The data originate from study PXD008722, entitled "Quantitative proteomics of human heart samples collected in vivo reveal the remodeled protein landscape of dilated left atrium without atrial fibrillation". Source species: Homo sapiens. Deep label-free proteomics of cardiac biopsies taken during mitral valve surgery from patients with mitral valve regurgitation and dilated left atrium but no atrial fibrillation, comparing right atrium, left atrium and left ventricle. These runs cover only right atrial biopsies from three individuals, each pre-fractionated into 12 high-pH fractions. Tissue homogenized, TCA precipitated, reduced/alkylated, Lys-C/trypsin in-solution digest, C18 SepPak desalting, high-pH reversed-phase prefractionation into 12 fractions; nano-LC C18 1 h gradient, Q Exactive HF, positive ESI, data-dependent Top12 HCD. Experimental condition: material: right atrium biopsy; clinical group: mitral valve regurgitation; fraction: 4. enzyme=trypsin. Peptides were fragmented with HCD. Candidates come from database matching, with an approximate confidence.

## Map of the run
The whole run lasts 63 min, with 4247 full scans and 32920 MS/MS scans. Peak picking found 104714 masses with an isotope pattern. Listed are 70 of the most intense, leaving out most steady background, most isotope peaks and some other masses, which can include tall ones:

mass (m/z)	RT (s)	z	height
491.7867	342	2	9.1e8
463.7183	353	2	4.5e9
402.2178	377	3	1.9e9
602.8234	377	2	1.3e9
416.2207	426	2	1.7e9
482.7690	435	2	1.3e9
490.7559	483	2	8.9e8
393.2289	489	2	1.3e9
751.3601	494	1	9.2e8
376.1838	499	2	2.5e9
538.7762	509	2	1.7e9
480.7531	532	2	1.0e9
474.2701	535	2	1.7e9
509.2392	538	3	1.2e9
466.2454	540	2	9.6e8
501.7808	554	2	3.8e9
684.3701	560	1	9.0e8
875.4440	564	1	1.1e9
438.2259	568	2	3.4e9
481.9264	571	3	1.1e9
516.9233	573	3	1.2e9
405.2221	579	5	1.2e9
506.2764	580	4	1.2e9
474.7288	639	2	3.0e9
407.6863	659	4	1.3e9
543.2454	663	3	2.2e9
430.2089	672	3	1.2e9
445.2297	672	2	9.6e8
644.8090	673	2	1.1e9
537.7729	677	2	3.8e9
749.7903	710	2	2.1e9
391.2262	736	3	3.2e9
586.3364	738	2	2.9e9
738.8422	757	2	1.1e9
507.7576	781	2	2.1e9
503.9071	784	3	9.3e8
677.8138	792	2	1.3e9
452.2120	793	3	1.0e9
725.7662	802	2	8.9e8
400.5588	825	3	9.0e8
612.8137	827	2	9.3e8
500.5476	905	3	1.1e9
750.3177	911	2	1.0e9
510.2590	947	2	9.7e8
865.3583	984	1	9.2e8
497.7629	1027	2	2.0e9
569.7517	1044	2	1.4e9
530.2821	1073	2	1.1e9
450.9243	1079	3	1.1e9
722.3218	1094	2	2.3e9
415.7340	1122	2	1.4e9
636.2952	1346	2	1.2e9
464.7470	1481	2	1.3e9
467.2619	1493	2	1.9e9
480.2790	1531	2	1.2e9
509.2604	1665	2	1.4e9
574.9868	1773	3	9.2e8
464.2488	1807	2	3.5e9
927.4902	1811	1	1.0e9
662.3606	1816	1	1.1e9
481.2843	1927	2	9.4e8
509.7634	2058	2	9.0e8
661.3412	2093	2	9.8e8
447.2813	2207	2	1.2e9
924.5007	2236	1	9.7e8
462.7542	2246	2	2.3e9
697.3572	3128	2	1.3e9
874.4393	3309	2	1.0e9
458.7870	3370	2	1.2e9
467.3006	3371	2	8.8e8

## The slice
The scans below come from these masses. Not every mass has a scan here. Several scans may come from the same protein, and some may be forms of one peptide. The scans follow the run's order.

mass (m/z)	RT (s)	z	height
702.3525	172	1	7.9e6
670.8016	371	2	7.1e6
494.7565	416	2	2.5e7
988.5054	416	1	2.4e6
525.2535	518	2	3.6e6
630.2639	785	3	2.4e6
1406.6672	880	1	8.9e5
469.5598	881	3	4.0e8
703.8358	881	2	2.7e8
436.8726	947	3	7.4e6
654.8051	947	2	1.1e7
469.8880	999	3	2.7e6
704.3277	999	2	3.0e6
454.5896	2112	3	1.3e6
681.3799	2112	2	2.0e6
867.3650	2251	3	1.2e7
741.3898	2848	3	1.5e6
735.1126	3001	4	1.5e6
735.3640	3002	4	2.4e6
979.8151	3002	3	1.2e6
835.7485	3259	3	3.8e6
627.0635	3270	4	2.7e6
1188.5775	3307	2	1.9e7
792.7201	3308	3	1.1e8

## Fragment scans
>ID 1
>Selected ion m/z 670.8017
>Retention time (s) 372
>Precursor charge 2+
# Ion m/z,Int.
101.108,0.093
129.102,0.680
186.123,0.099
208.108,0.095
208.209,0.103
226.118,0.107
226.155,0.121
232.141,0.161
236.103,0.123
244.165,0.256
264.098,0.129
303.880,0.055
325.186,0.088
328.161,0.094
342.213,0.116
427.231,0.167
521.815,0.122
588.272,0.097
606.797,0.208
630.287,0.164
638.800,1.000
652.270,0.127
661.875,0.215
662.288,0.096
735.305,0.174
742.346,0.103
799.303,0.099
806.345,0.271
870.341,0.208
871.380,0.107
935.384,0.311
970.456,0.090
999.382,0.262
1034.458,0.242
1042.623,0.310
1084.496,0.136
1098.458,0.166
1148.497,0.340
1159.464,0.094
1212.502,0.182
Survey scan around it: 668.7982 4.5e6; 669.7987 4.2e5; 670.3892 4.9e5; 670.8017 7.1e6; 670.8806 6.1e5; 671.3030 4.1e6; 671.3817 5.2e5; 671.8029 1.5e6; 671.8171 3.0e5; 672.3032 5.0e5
Matches:
1. KNVEAM[+15.9949]SGM[+15.9949]EGR: 99%
Source protein: Troponin I, slow skeletal muscle (TNNI1, P19237)
Fragment ions: prec-CH4SO^2+ (638.800) | y11-CH4SO (1148.497) | y9-CH4SO (935.384) | y8-CH4SO (806.345) | y9 (999.382) | y10-CH4SO (1034.458) | y8 (870.341) | y11 (1212.502) | y7-CH4SO (735.305) | y10 (1098.458) | y2 (232.141) | y6 (652.270) | b3 (342.213) | b2-NH3 (226.118) | y7 (799.303) | y6-CH4SO (588.272) | prec-NH3^2+ (662.288) | a1 (101.108) | b3-NH3 (325.186)

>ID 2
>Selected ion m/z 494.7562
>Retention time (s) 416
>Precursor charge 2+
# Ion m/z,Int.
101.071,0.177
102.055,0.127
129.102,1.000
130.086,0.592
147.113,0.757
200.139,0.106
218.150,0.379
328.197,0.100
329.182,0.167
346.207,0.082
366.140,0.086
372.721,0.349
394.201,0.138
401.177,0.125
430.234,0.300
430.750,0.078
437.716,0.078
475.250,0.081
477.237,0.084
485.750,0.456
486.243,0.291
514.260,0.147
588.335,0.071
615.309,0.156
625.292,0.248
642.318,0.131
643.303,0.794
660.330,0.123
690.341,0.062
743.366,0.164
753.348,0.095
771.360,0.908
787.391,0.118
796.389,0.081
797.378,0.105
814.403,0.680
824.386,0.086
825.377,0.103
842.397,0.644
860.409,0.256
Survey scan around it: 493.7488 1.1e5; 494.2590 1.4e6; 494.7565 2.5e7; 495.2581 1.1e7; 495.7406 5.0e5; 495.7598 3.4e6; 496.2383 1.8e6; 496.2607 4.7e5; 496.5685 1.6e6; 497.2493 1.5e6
Matches:
1. EDRLEQAK: 99%
Source protein: Stimulator of interferon genes protein (STING1, Q86WV6)
Fragment ions: y1-H2O (129.102) | b6 (771.360) | b5 (643.303) | y1 (147.113) | a7 (814.403) | b7 (842.397) | y1-NH3 (130.086) | prec-H2O^2+ (485.750) | y2 (218.150) | y6^2+ (372.721) | y7^2+ (430.234) | prec-NH3^2+ (486.243) | b5-H2O (625.292) | Imm-Q (101.071) | y3-NH3 (329.182) | a6 (743.366) | a5 (615.309) | b4 (514.260) | a1 (102.055) | b3 (401.177) | y2-H2O (200.139) | b7-NH3 (825.377) | y3-H2O (328.197) | b6-H2O (753.348) | b7-H2O (824.386) | y3 (346.207) | y4 (475.250) | y5 (588.335)

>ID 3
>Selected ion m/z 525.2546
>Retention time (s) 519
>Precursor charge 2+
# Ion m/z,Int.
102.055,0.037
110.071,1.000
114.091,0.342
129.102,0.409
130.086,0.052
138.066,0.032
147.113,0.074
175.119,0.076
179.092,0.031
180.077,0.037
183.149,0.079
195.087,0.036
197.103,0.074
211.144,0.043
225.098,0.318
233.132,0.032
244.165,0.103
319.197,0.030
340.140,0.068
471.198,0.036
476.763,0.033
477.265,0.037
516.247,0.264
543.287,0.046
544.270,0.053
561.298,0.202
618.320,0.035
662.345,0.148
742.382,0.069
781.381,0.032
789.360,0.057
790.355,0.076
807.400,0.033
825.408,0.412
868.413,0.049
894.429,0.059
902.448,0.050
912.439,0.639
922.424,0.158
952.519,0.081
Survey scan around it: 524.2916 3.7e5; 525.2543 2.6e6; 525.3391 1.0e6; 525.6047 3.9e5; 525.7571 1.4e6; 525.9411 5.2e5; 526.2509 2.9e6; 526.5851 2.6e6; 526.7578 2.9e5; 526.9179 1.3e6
Matches:
1. HSYTPTTSR: 99%
Source protein: Actin-binding LIM protein 1 (ABLIM1, O14639)
Fragment ions: Imm-H (110.071) | y8 (912.439) | y7 (825.408) | b2 (225.098) | prec-H2O^2+ (516.247) | y5 (561.298) | y6 (662.345) | y1 (175.119) | a2 (197.103) | y8-H2O (894.429) | y5-NH3 (544.270) | y5-H2O (543.287) | b4-H2O (471.198) | y7-H2O (807.400)

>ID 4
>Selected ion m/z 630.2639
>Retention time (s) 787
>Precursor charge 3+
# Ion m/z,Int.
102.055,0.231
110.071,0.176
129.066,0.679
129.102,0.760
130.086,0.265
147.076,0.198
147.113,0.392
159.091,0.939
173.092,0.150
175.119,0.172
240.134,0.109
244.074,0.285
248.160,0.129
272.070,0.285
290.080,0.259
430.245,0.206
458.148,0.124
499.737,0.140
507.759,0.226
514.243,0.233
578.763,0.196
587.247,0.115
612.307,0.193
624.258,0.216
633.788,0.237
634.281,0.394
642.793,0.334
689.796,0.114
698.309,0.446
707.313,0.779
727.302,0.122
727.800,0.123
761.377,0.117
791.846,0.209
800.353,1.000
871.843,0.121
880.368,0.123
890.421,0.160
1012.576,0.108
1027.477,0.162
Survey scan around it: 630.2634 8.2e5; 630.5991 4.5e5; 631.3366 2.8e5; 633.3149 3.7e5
Matches:
1. EC[+57.0215]WEQEHEEREAEK: 99%
Source protein: Troponin I, slow skeletal muscle (TNNI1, P19237)
Fragment ions: y12^2+ (800.353) | Imm-W (159.091) | y11^2+ (707.313) | y1-H2O (129.102) | y11-H2O^2+ (698.309) | y10-NH3^2+ (634.281) | y1 (147.113) | y10^2+ (642.793) | b2-H2O (272.070) | y1-NH3 (130.086) | b2 (290.080) | y10-H2O^2+ (633.788) | y8^2+ (514.243) | a1 (102.055) | prec-H2O^3+ (624.258) | y12-NH3^2+ (791.846) | y9^2+ (578.763) | Imm-H (110.071) | y8 (1027.477) | y7 (890.421) | b3-H2O (458.148) | y13^2+ (880.368) | b13^2+ (871.843) | y6 (761.377) | y13^3+ (587.247)

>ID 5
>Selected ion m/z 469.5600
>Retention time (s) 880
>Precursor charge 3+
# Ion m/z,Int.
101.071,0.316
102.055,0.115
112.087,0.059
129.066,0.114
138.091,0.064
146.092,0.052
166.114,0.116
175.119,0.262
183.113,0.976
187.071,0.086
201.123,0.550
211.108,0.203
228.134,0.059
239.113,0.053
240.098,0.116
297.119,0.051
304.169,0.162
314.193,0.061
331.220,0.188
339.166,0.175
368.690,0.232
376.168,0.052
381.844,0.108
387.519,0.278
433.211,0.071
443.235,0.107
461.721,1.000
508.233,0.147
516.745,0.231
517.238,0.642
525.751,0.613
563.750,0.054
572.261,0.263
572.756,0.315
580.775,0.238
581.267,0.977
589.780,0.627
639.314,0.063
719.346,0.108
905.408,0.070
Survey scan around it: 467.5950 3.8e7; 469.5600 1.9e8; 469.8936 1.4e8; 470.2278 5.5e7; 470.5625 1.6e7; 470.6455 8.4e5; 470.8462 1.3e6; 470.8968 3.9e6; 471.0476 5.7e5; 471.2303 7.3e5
Matches:
1. EVQQGEEFERR: 99%
Source protein: Adenylate kinase isoenzyme 1 (AK1, P00568)
Fragment ions: y7^2+ (461.721) | y9-NH3^2+ (581.267) | y8-NH3^2+ (517.238) | y9^2+ (589.780) | y8^2+ (525.751) | a2 (201.123) | Imm-Q (101.071) | y1 (175.119) | y9-H2O^2+ (580.775) | y5^2+ (368.690) | y8-H2O^2+ (516.745) | b2-H2O (211.108) | y2 (331.220) | b3-H2O (339.166) | y4^2+ (304.169) | y2^2+ (166.114) | a1 (102.055) | y5-NH3 (719.346) | y3-NH3 (443.235) | internal GE (187.071) | y6^2+ (433.211) | y7-NH3 (905.408) | y10^2+ (639.314) | y2-NH3 (314.193) | Imm-R-NH3 (112.087) | internal VQ (228.134)

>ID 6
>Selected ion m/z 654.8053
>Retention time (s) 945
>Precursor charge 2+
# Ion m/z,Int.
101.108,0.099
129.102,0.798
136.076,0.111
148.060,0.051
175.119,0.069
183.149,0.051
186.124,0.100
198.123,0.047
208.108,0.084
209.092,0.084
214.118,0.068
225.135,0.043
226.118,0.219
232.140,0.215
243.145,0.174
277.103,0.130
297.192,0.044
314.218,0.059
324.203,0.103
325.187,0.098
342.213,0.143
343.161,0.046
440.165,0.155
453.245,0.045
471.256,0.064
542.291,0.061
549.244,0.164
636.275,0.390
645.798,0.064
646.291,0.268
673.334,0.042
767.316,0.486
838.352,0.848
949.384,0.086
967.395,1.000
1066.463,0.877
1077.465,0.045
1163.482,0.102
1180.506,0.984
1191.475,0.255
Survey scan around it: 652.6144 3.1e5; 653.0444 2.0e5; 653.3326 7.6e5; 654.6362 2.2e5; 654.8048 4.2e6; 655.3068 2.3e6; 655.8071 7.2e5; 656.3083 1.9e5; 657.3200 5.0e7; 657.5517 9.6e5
Compared with scan 1, this peptide measures about 31.99 Da lighter. Recurring here: scan 1's b3 and y2. Moved by the same mass: that scan's y7 to 767.316, y8 to 838.352, y9 to 967.395, y10 to 1066.463, y11 to 1180.506.
Matches:
1. KNVEAMSGMEGR: 99%
Source protein: Troponin I, slow skeletal muscle (TNNI1, P19237)
Fragment ions: y9 (967.395) | y11 (1180.506) | y10 (1066.463) | y8 (838.352) | y7 (767.316) | y6 (636.275) | prec-NH3^2+ (646.291) | b2-NH3 (226.118) | y2 (232.140) | b2 (243.145) | y5 (549.244) | b3 (342.213) | b3-H2O (324.203) | y11-NH3 (1163.482) | internal NV-CO (186.124) | a1 (101.108) | b3-NH3 (325.187) | y9-H2O (949.384) | y1 (175.119) | internal NV (214.118) | prec-H2O^2+ (645.798) | b4 (471.256) | b5 (542.291) | a3 (314.218) | internal NVE (343.161) | b10 (1077.465) | b4-H2O (453.245) | b2-H2O (225.135) | b6 (673.334)

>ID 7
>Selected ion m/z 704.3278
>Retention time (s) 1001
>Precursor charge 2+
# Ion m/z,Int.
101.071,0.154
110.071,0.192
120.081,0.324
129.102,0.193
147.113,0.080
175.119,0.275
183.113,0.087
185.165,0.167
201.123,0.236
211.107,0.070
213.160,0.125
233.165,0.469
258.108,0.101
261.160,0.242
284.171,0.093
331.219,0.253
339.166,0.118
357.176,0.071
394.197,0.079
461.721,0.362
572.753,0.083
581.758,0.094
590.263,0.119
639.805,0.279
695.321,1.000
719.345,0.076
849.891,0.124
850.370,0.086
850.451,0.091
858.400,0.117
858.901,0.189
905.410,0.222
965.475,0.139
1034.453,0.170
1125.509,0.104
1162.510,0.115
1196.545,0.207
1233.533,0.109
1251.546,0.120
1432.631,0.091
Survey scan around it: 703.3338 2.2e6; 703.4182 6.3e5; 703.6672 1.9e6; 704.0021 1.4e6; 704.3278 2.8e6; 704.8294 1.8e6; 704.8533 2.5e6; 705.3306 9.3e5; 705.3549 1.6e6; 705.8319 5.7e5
Against scan 5, the neutral mass is about 0.98 Da heavier. The peaks in common include scan 5's y1, y2 and y7^2+. Moved by the same mass, divided by the ion's charge: scan 5's y10^2+ to 639.805.
Matches:
1. EVQQ[+0.9840]GEEFERR: 99%
Source protein: Adenylate kinase isoenzyme 1 (AK1, P00568)
Fragment ions: prec-H2O^2+ (695.321) | y7^2+ (461.721) | Imm-F (120.081) | y10^2+ (639.805) | y1 (175.119) | y2 (331.219) | a2 (201.123) | y7-NH3 (905.410) | y8-NH3 (1034.453) | Imm-Q (101.071) | b3-H2O (339.166) | y9-NH3 (1162.510) | b10 (1233.533) | internal QQ[+0.9840] (258.108) | y9-NH3^2+ (581.758) | y5-NH3 (719.345) | b3 (357.176) | b2-H2O (211.107)

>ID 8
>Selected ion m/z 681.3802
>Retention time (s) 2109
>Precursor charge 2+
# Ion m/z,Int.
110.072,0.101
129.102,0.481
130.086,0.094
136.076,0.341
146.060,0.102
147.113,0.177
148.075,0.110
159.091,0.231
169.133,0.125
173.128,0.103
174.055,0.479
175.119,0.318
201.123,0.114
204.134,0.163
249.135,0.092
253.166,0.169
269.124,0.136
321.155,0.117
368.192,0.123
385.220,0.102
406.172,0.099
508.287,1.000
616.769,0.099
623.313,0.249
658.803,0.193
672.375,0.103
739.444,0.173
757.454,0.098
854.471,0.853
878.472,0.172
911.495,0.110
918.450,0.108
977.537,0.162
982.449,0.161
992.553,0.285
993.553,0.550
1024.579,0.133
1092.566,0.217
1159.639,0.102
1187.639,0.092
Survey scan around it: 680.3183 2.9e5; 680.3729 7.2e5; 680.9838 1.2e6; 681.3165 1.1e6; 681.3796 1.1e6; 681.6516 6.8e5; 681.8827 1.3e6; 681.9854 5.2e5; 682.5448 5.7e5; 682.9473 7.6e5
Matches:
1. LRDVAALN[+0.9840]GLYR: 99%
Source protein: ER membrane protein complex subunit 10 (EMC10, Q5UCC4)
Fragment ions: y4 (508.287) | b8 (854.471) | Imm-Y (136.076) | y1 (175.119) | y5 (623.313) | y10 (1092.566) | b7 (739.444) | y8 (878.472) | b2-NH3 (253.166) | y9 (977.537) | b10 (1024.579) | b3-NH3 (368.192) | y2-NH3 (321.155) | b9 (911.495) | prec-H2O^2+ (672.375) | b3 (385.220) | a11 (1159.639) | b11 (1187.639)

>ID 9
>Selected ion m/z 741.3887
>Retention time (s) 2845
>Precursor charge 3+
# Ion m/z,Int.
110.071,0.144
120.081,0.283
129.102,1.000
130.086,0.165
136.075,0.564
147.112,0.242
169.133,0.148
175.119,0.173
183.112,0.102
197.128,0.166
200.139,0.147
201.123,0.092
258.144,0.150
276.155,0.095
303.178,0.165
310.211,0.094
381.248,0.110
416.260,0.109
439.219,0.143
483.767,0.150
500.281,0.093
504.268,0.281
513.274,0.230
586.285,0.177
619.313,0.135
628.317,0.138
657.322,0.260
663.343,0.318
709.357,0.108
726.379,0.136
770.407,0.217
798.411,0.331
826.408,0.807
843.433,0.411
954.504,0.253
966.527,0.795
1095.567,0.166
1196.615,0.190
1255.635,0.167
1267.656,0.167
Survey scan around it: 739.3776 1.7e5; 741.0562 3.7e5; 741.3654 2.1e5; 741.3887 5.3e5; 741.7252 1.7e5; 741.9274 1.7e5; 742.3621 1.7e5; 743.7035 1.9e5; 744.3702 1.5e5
Matches:
1. RLETYYKATEPVIAFYEK at M+1: 99%
Source protein: Adenylate kinase isoenzyme 1 (AK1, P00568)
Fragment ions: y1-H2O (129.102) | b6 (826.408) | y8 (966.527) | Imm-Y (136.075) | a6 (798.411) | b5 (663.343) | Imm-F (120.081) | b8-H2O^2+ (504.268) | y5 (657.322) | b7 (954.504) | y1 (147.112) | b8^2+ (513.274) | y6 (770.407) | y10 (1196.615) | y4 (586.285) | y11 (1267.656) | b10 (1255.635) | internal PV (197.128) | y9 (1095.567) | y1-NH3 (130.086) | y2-H2O (258.144) | y8^2+ (483.767) | internal PV-CO (169.133) | internal KA (200.139) | y3 (439.219) | b10^2+ (628.317) | b12^2+ (726.379) | b10-H2O^2+ (619.313) | internal PVIA (381.248) | y2 (276.155) | internal PVI (310.211) | b4 (500.281)

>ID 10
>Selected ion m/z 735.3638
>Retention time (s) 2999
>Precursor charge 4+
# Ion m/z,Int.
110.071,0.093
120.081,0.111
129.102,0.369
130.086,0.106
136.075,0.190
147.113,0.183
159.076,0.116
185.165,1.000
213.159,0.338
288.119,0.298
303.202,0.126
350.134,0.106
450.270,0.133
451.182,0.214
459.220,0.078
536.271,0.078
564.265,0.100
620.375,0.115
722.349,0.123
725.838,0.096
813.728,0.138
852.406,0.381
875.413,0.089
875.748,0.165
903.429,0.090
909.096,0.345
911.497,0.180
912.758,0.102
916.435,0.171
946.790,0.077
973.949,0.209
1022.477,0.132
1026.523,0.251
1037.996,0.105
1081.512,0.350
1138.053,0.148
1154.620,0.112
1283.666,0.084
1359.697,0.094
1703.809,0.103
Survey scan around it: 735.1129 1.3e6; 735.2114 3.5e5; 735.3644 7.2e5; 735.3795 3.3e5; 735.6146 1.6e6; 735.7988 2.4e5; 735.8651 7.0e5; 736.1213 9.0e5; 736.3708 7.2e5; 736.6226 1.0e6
Matches:
1. VLTGEYISKDGAPYC[+57.0215]EKDYQGLFGVK at M+1: 99%
Source protein: Actin-binding LIM protein 1 (ABLIM1, O14639)
Fragment ions: a2 (185.165) | y14^2+ (852.406) | y1-H2O (129.102) | y19^2+ (1081.512) | y24^3+ (909.096) | b2 (213.159) | internal TGE (288.119) | y9 (1026.523) | internal TGEY (451.182) | y17^2+ (973.949) | Imm-Y (136.075) | y1 (147.113) | y8 (911.497) | y16^2+ (916.435) | y23^3+ 13C (875.748) | y20^2+ (1138.053) | y4 (450.270) | y3 (303.202) | y12^2+ (722.349) | internal TG (159.076) | y6 (620.375) | y10 (1154.620) | Imm-F (120.081) | internal GEY (350.134) | y1-NH3 (130.086) | y18^2+ (1037.996) | y14 (1703.809) | y23^3+ (875.413) | y11 (1283.666) | y25^3+ (946.790)

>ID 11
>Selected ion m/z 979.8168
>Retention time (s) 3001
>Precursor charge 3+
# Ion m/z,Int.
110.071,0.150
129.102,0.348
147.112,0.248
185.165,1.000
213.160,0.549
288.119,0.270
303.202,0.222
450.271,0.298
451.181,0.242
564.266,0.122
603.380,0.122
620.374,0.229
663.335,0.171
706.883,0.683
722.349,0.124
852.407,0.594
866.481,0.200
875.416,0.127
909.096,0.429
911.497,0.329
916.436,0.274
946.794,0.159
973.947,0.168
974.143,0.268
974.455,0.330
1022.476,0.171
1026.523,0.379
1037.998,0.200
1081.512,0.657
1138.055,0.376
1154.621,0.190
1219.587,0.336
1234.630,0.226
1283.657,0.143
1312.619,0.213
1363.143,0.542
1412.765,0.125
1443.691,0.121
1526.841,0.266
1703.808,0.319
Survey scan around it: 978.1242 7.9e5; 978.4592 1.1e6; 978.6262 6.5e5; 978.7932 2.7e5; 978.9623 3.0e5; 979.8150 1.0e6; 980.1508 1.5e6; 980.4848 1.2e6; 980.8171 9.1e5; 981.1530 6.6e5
Matches:
1. VLTGEYISKDGAPYC[+57.0215]EKDYQGLFGVK: 99%
Source protein: Actin-binding LIM protein 1 (ABLIM1, O14639)
Fragment ions: a2 (185.165) | y19^2+ (1081.512) | y14^2+ (852.407) | b2 (213.160) | y24^2+ (1363.143) | y24^3+ (909.096) | y9 (1026.523) | y20^2+ (1138.055) | y1-H2O (129.102) | y21^2+ (1219.587) | y17^2+ 13C (974.455) | y8 (911.497) | y14 (1703.808) | y4 (450.271) | y16^2+ (916.436) | internal TGE (288.119) | prec-NH3^3+ (974.143) | y1 (147.112) | internal TGEY (451.181) | y6 (620.374) | b12 (1234.630) | y3 (303.202) | y23^2+ (1312.619) | y18^2+ (1037.998) | y10 (1154.621) | b6 (663.335) | y17^2+ (973.947) | y25^3+ (946.794) | y11 (1283.657) | y23^3+ (875.416) | y12^2+ (722.349) | y12 (1443.691)

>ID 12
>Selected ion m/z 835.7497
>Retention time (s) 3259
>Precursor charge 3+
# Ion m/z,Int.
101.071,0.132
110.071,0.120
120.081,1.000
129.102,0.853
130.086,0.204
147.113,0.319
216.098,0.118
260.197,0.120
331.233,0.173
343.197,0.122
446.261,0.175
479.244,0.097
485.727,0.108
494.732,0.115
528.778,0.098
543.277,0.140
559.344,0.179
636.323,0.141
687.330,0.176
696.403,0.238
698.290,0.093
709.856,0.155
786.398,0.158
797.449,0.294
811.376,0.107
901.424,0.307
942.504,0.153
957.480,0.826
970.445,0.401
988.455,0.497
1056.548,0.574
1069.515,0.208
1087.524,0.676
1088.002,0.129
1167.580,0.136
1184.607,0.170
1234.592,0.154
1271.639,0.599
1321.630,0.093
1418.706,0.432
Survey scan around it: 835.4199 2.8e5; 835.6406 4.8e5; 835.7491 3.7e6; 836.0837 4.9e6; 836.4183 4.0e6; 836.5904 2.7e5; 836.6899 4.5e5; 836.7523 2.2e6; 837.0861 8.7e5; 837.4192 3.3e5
Matches:
1. KVN[+0.9840]AEGSVDSVFSQVC[+57.0215]THLDALK: 98%
Source protein: Adenylate kinase isoenzyme 1 (AK1, P00568)
Fragment ions: Imm-F (120.081) | y1-H2O (129.102) | y8 (957.480) | b11 (1087.524) | y11 (1271.639) | y9 (1056.548) | b10 (988.455) | y12 (1418.706) | b10-H2O (970.445) | y1 (147.113) | b9 (901.424) | y7 (797.449) | y6 (696.403) | b11-H2O (1069.515) | y1-NH3 (130.086) | y5 (559.344) | b7 (687.330) | y4 (446.261) | y3 (331.233) | y10 (1184.607) | b8 (786.398) | y12^2+ (709.856) | b12 (1234.592) | y11^2+ (636.323) | b5 (543.277) | y10-NH3 (1167.580) | Imm-Q (101.071) | b20^2+ (1088.002) | b3 (343.197) | y2 (260.197) | Imm-H (110.071) | internal SQ (216.098) | b10^2+ (494.732) | b10-H2O^2+ (485.727) | y9^2+ (528.778) | y8^2+ (479.244) | b13 (1321.630)

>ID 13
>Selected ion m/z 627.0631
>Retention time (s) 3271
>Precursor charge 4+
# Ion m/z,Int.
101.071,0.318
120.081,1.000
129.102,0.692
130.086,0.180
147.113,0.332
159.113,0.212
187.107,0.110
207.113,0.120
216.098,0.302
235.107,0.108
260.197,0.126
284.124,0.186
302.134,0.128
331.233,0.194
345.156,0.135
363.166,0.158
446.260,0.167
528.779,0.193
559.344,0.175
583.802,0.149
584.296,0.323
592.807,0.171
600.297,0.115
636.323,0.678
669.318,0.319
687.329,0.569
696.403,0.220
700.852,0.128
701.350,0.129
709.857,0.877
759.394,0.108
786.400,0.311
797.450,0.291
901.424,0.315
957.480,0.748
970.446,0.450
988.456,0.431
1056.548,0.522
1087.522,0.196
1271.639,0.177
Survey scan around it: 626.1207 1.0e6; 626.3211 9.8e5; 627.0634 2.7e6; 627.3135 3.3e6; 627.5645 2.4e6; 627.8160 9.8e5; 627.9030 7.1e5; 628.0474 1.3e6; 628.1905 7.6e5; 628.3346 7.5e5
Same neutral mass as scan 12, in a different charge state and at about the same time. The peaks in common include that scan's y6, y7, y8, y9, y9^2+, y11, y11^2+ and y12^2+.
Matches:
1. KVN[+0.9840]AEGSVDSVFSQVC[+57.0215]THLDALK: 90%
Source protein: Adenylate kinase isoenzyme 1 (AK1, P00568)
Fragment ions: Imm-F (120.081) | y12^2+ (709.857) | y8 (957.480) | y1-H2O (129.102) | y11^2+ (636.323) | b7 (687.329) | y9 (1056.548) | b10-H2O (970.446) | b10 (988.456) | y1 (147.113) | y10-NH3^2+ (584.296) | b7-H2O (669.318) | Imm-Q (101.071) | b9 (901.424) | b8 (786.400) | internal SQ (216.098) | y7 (797.450) | y6 (696.403) | internal SV-CO (159.113) | b11 (1087.522) | y3 (331.233) | y9^2+ (528.779) | internal SVD-H2O (284.124) | y1-NH3 (130.086) | y11 (1271.639) | y5 (559.344) | y10^2+ (592.807) | y4 (446.260) | internal FSQ (363.166) | y10-H2O^2+ (583.802) | internal FSQ-H2O (345.156) | y12-NH3^2+ (701.350) | internal SVD (302.134) | y12-H2O^2+ (700.852) | y2 (260.197) | internal FS-CO (207.113) | b6 (600.297) | internal SV (187.107) | y13^2+ (759.394) | internal FS (235.107)

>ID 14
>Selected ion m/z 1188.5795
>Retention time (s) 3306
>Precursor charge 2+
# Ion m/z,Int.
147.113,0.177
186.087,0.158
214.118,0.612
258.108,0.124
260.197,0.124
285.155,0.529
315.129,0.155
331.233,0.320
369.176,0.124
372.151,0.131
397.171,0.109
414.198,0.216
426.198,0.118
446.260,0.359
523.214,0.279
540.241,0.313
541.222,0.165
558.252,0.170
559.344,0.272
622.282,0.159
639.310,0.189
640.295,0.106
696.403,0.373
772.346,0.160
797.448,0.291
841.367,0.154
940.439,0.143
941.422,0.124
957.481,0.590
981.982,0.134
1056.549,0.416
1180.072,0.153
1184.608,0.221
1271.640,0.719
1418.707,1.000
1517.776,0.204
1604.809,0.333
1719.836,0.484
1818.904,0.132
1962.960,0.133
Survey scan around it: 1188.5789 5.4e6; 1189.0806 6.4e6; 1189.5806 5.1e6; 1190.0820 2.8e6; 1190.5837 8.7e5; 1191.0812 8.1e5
Relative to scan 13, this peptide measures about 129.08 Da lighter. The peaks in common include scan 13's y3, y4, y5, y6, y7, y8, y9 and y11. Shifted by that mass: scan 13's b7 to 558.252 (b6 here), b9 to 772.346 (b8 here).
Matches:
1. VNAEGSVDSVFSQVC[+57.0215]THLDALK: 99%
Source protein: Adenylate kinase isoenzyme 1 (AK1, P00568)
Fragment ions: y12 (1418.707) | y11 (1271.640) | b2 (214.118) | y8 (957.481) | b3 (285.155) | y15 (1719.836) | y9 (1056.549) | y6 (696.403) | y4 (446.260) | y14 (1604.809) | y3 (331.233) | b6-H2O (540.241) | y7 (797.448) | y5 (559.344) | y10 (1184.608) | b4 (414.198) | y13 (1517.776) | b7-H2O (639.310) | y1 (147.113) | b6 (558.252) | b6-NH3 (541.222) | b8 (772.346) | internal NA (186.087) | internal NAE (315.129) | b9-H2O (841.367) | prec-NH3^2+ (1180.072) | b10-H2O (940.439) | y18^2+ (981.982) | y18 (1962.960) | y16 (1818.904) | internal NAEG (372.151) | b10-NH3 (941.422) | internal AEG (258.108) | y2 (260.197) | b4-NH3 (397.171) | b7-NH3 (640.295)

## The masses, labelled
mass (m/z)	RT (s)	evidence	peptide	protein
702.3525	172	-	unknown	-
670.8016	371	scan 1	KNVEAM[+15.9949]SGM[+15.9949]EGR	TNNI1
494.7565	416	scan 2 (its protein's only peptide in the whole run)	EDRLEQAK	STING1 (rests on one peptide)
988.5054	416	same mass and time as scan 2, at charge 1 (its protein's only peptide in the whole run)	EDRLEQAK	STING1 (rests on one peptide)
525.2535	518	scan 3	HSYTPTTSR	ABLIM1
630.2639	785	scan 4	EC[+57.0215]WEQEHEEREAEK	TNNI1
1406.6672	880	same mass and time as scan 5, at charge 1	EVQQGEEFERR	AK1
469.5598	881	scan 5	EVQQGEEFERR	AK1
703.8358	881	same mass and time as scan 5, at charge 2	EVQQGEEFERR	AK1
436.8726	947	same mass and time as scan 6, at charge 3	KNVEAMSGMEGR	TNNI1
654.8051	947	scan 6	KNVEAMSGMEGR	TNNI1
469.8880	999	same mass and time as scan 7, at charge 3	EVQQ[+0.9840]GEEFERR	AK1
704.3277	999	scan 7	EVQQ[+0.9840]GEEFERR	AK1
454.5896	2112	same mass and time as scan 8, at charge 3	LRDVAALN[+0.9840]GLYR	EMC10
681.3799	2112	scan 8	LRDVAALN[+0.9840]GLYR	EMC10
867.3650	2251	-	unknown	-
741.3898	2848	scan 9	RLETYYKATEPVIAFYEK at M+1	AK1
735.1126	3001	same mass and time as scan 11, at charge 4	VLTGEYISKDGAPYC[+57.0215]EKDYQGLFGVK	ABLIM1
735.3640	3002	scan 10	VLTGEYISKDGAPYC[+57.0215]EKDYQGLFGVK at M+1	ABLIM1
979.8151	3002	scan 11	VLTGEYISKDGAPYC[+57.0215]EKDYQGLFGVK	ABLIM1
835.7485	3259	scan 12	KVN[+0.9840]AEGSVDSVFSQVC[+57.0215]THLDALK	AK1
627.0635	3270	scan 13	KVN[+0.9840]AEGSVDSVFSQVC[+57.0215]THLDALK	AK1
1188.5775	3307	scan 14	VNAEGSVDSVFSQVC[+57.0215]THLDALK	AK1
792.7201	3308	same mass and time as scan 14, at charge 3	VNAEGSVDSVFSQVC[+57.0215]THLDALK	AK1

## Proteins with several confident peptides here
- Scans 1, 4 and 6: 2 peptides of Troponin I, slow skeletal muscle (TNNI1, P19237). These scans cover residues 28-41 and 163-174 of its 187 residues.
- Scans 3, 10 and 11: 2 peptides of Actin-binding LIM protein 1 (ABLIM1, O14639). These scans cover residues 259-284 and 464-472 of its 778 residues.
- Scans 5, 7, 9, 12, 13 and 14: 4 peptides of Adenylate kinase isoenzyme 1 (AK1, P00568). These scans cover residues 98-108, 149-166 and 172-194 of its 194 residues.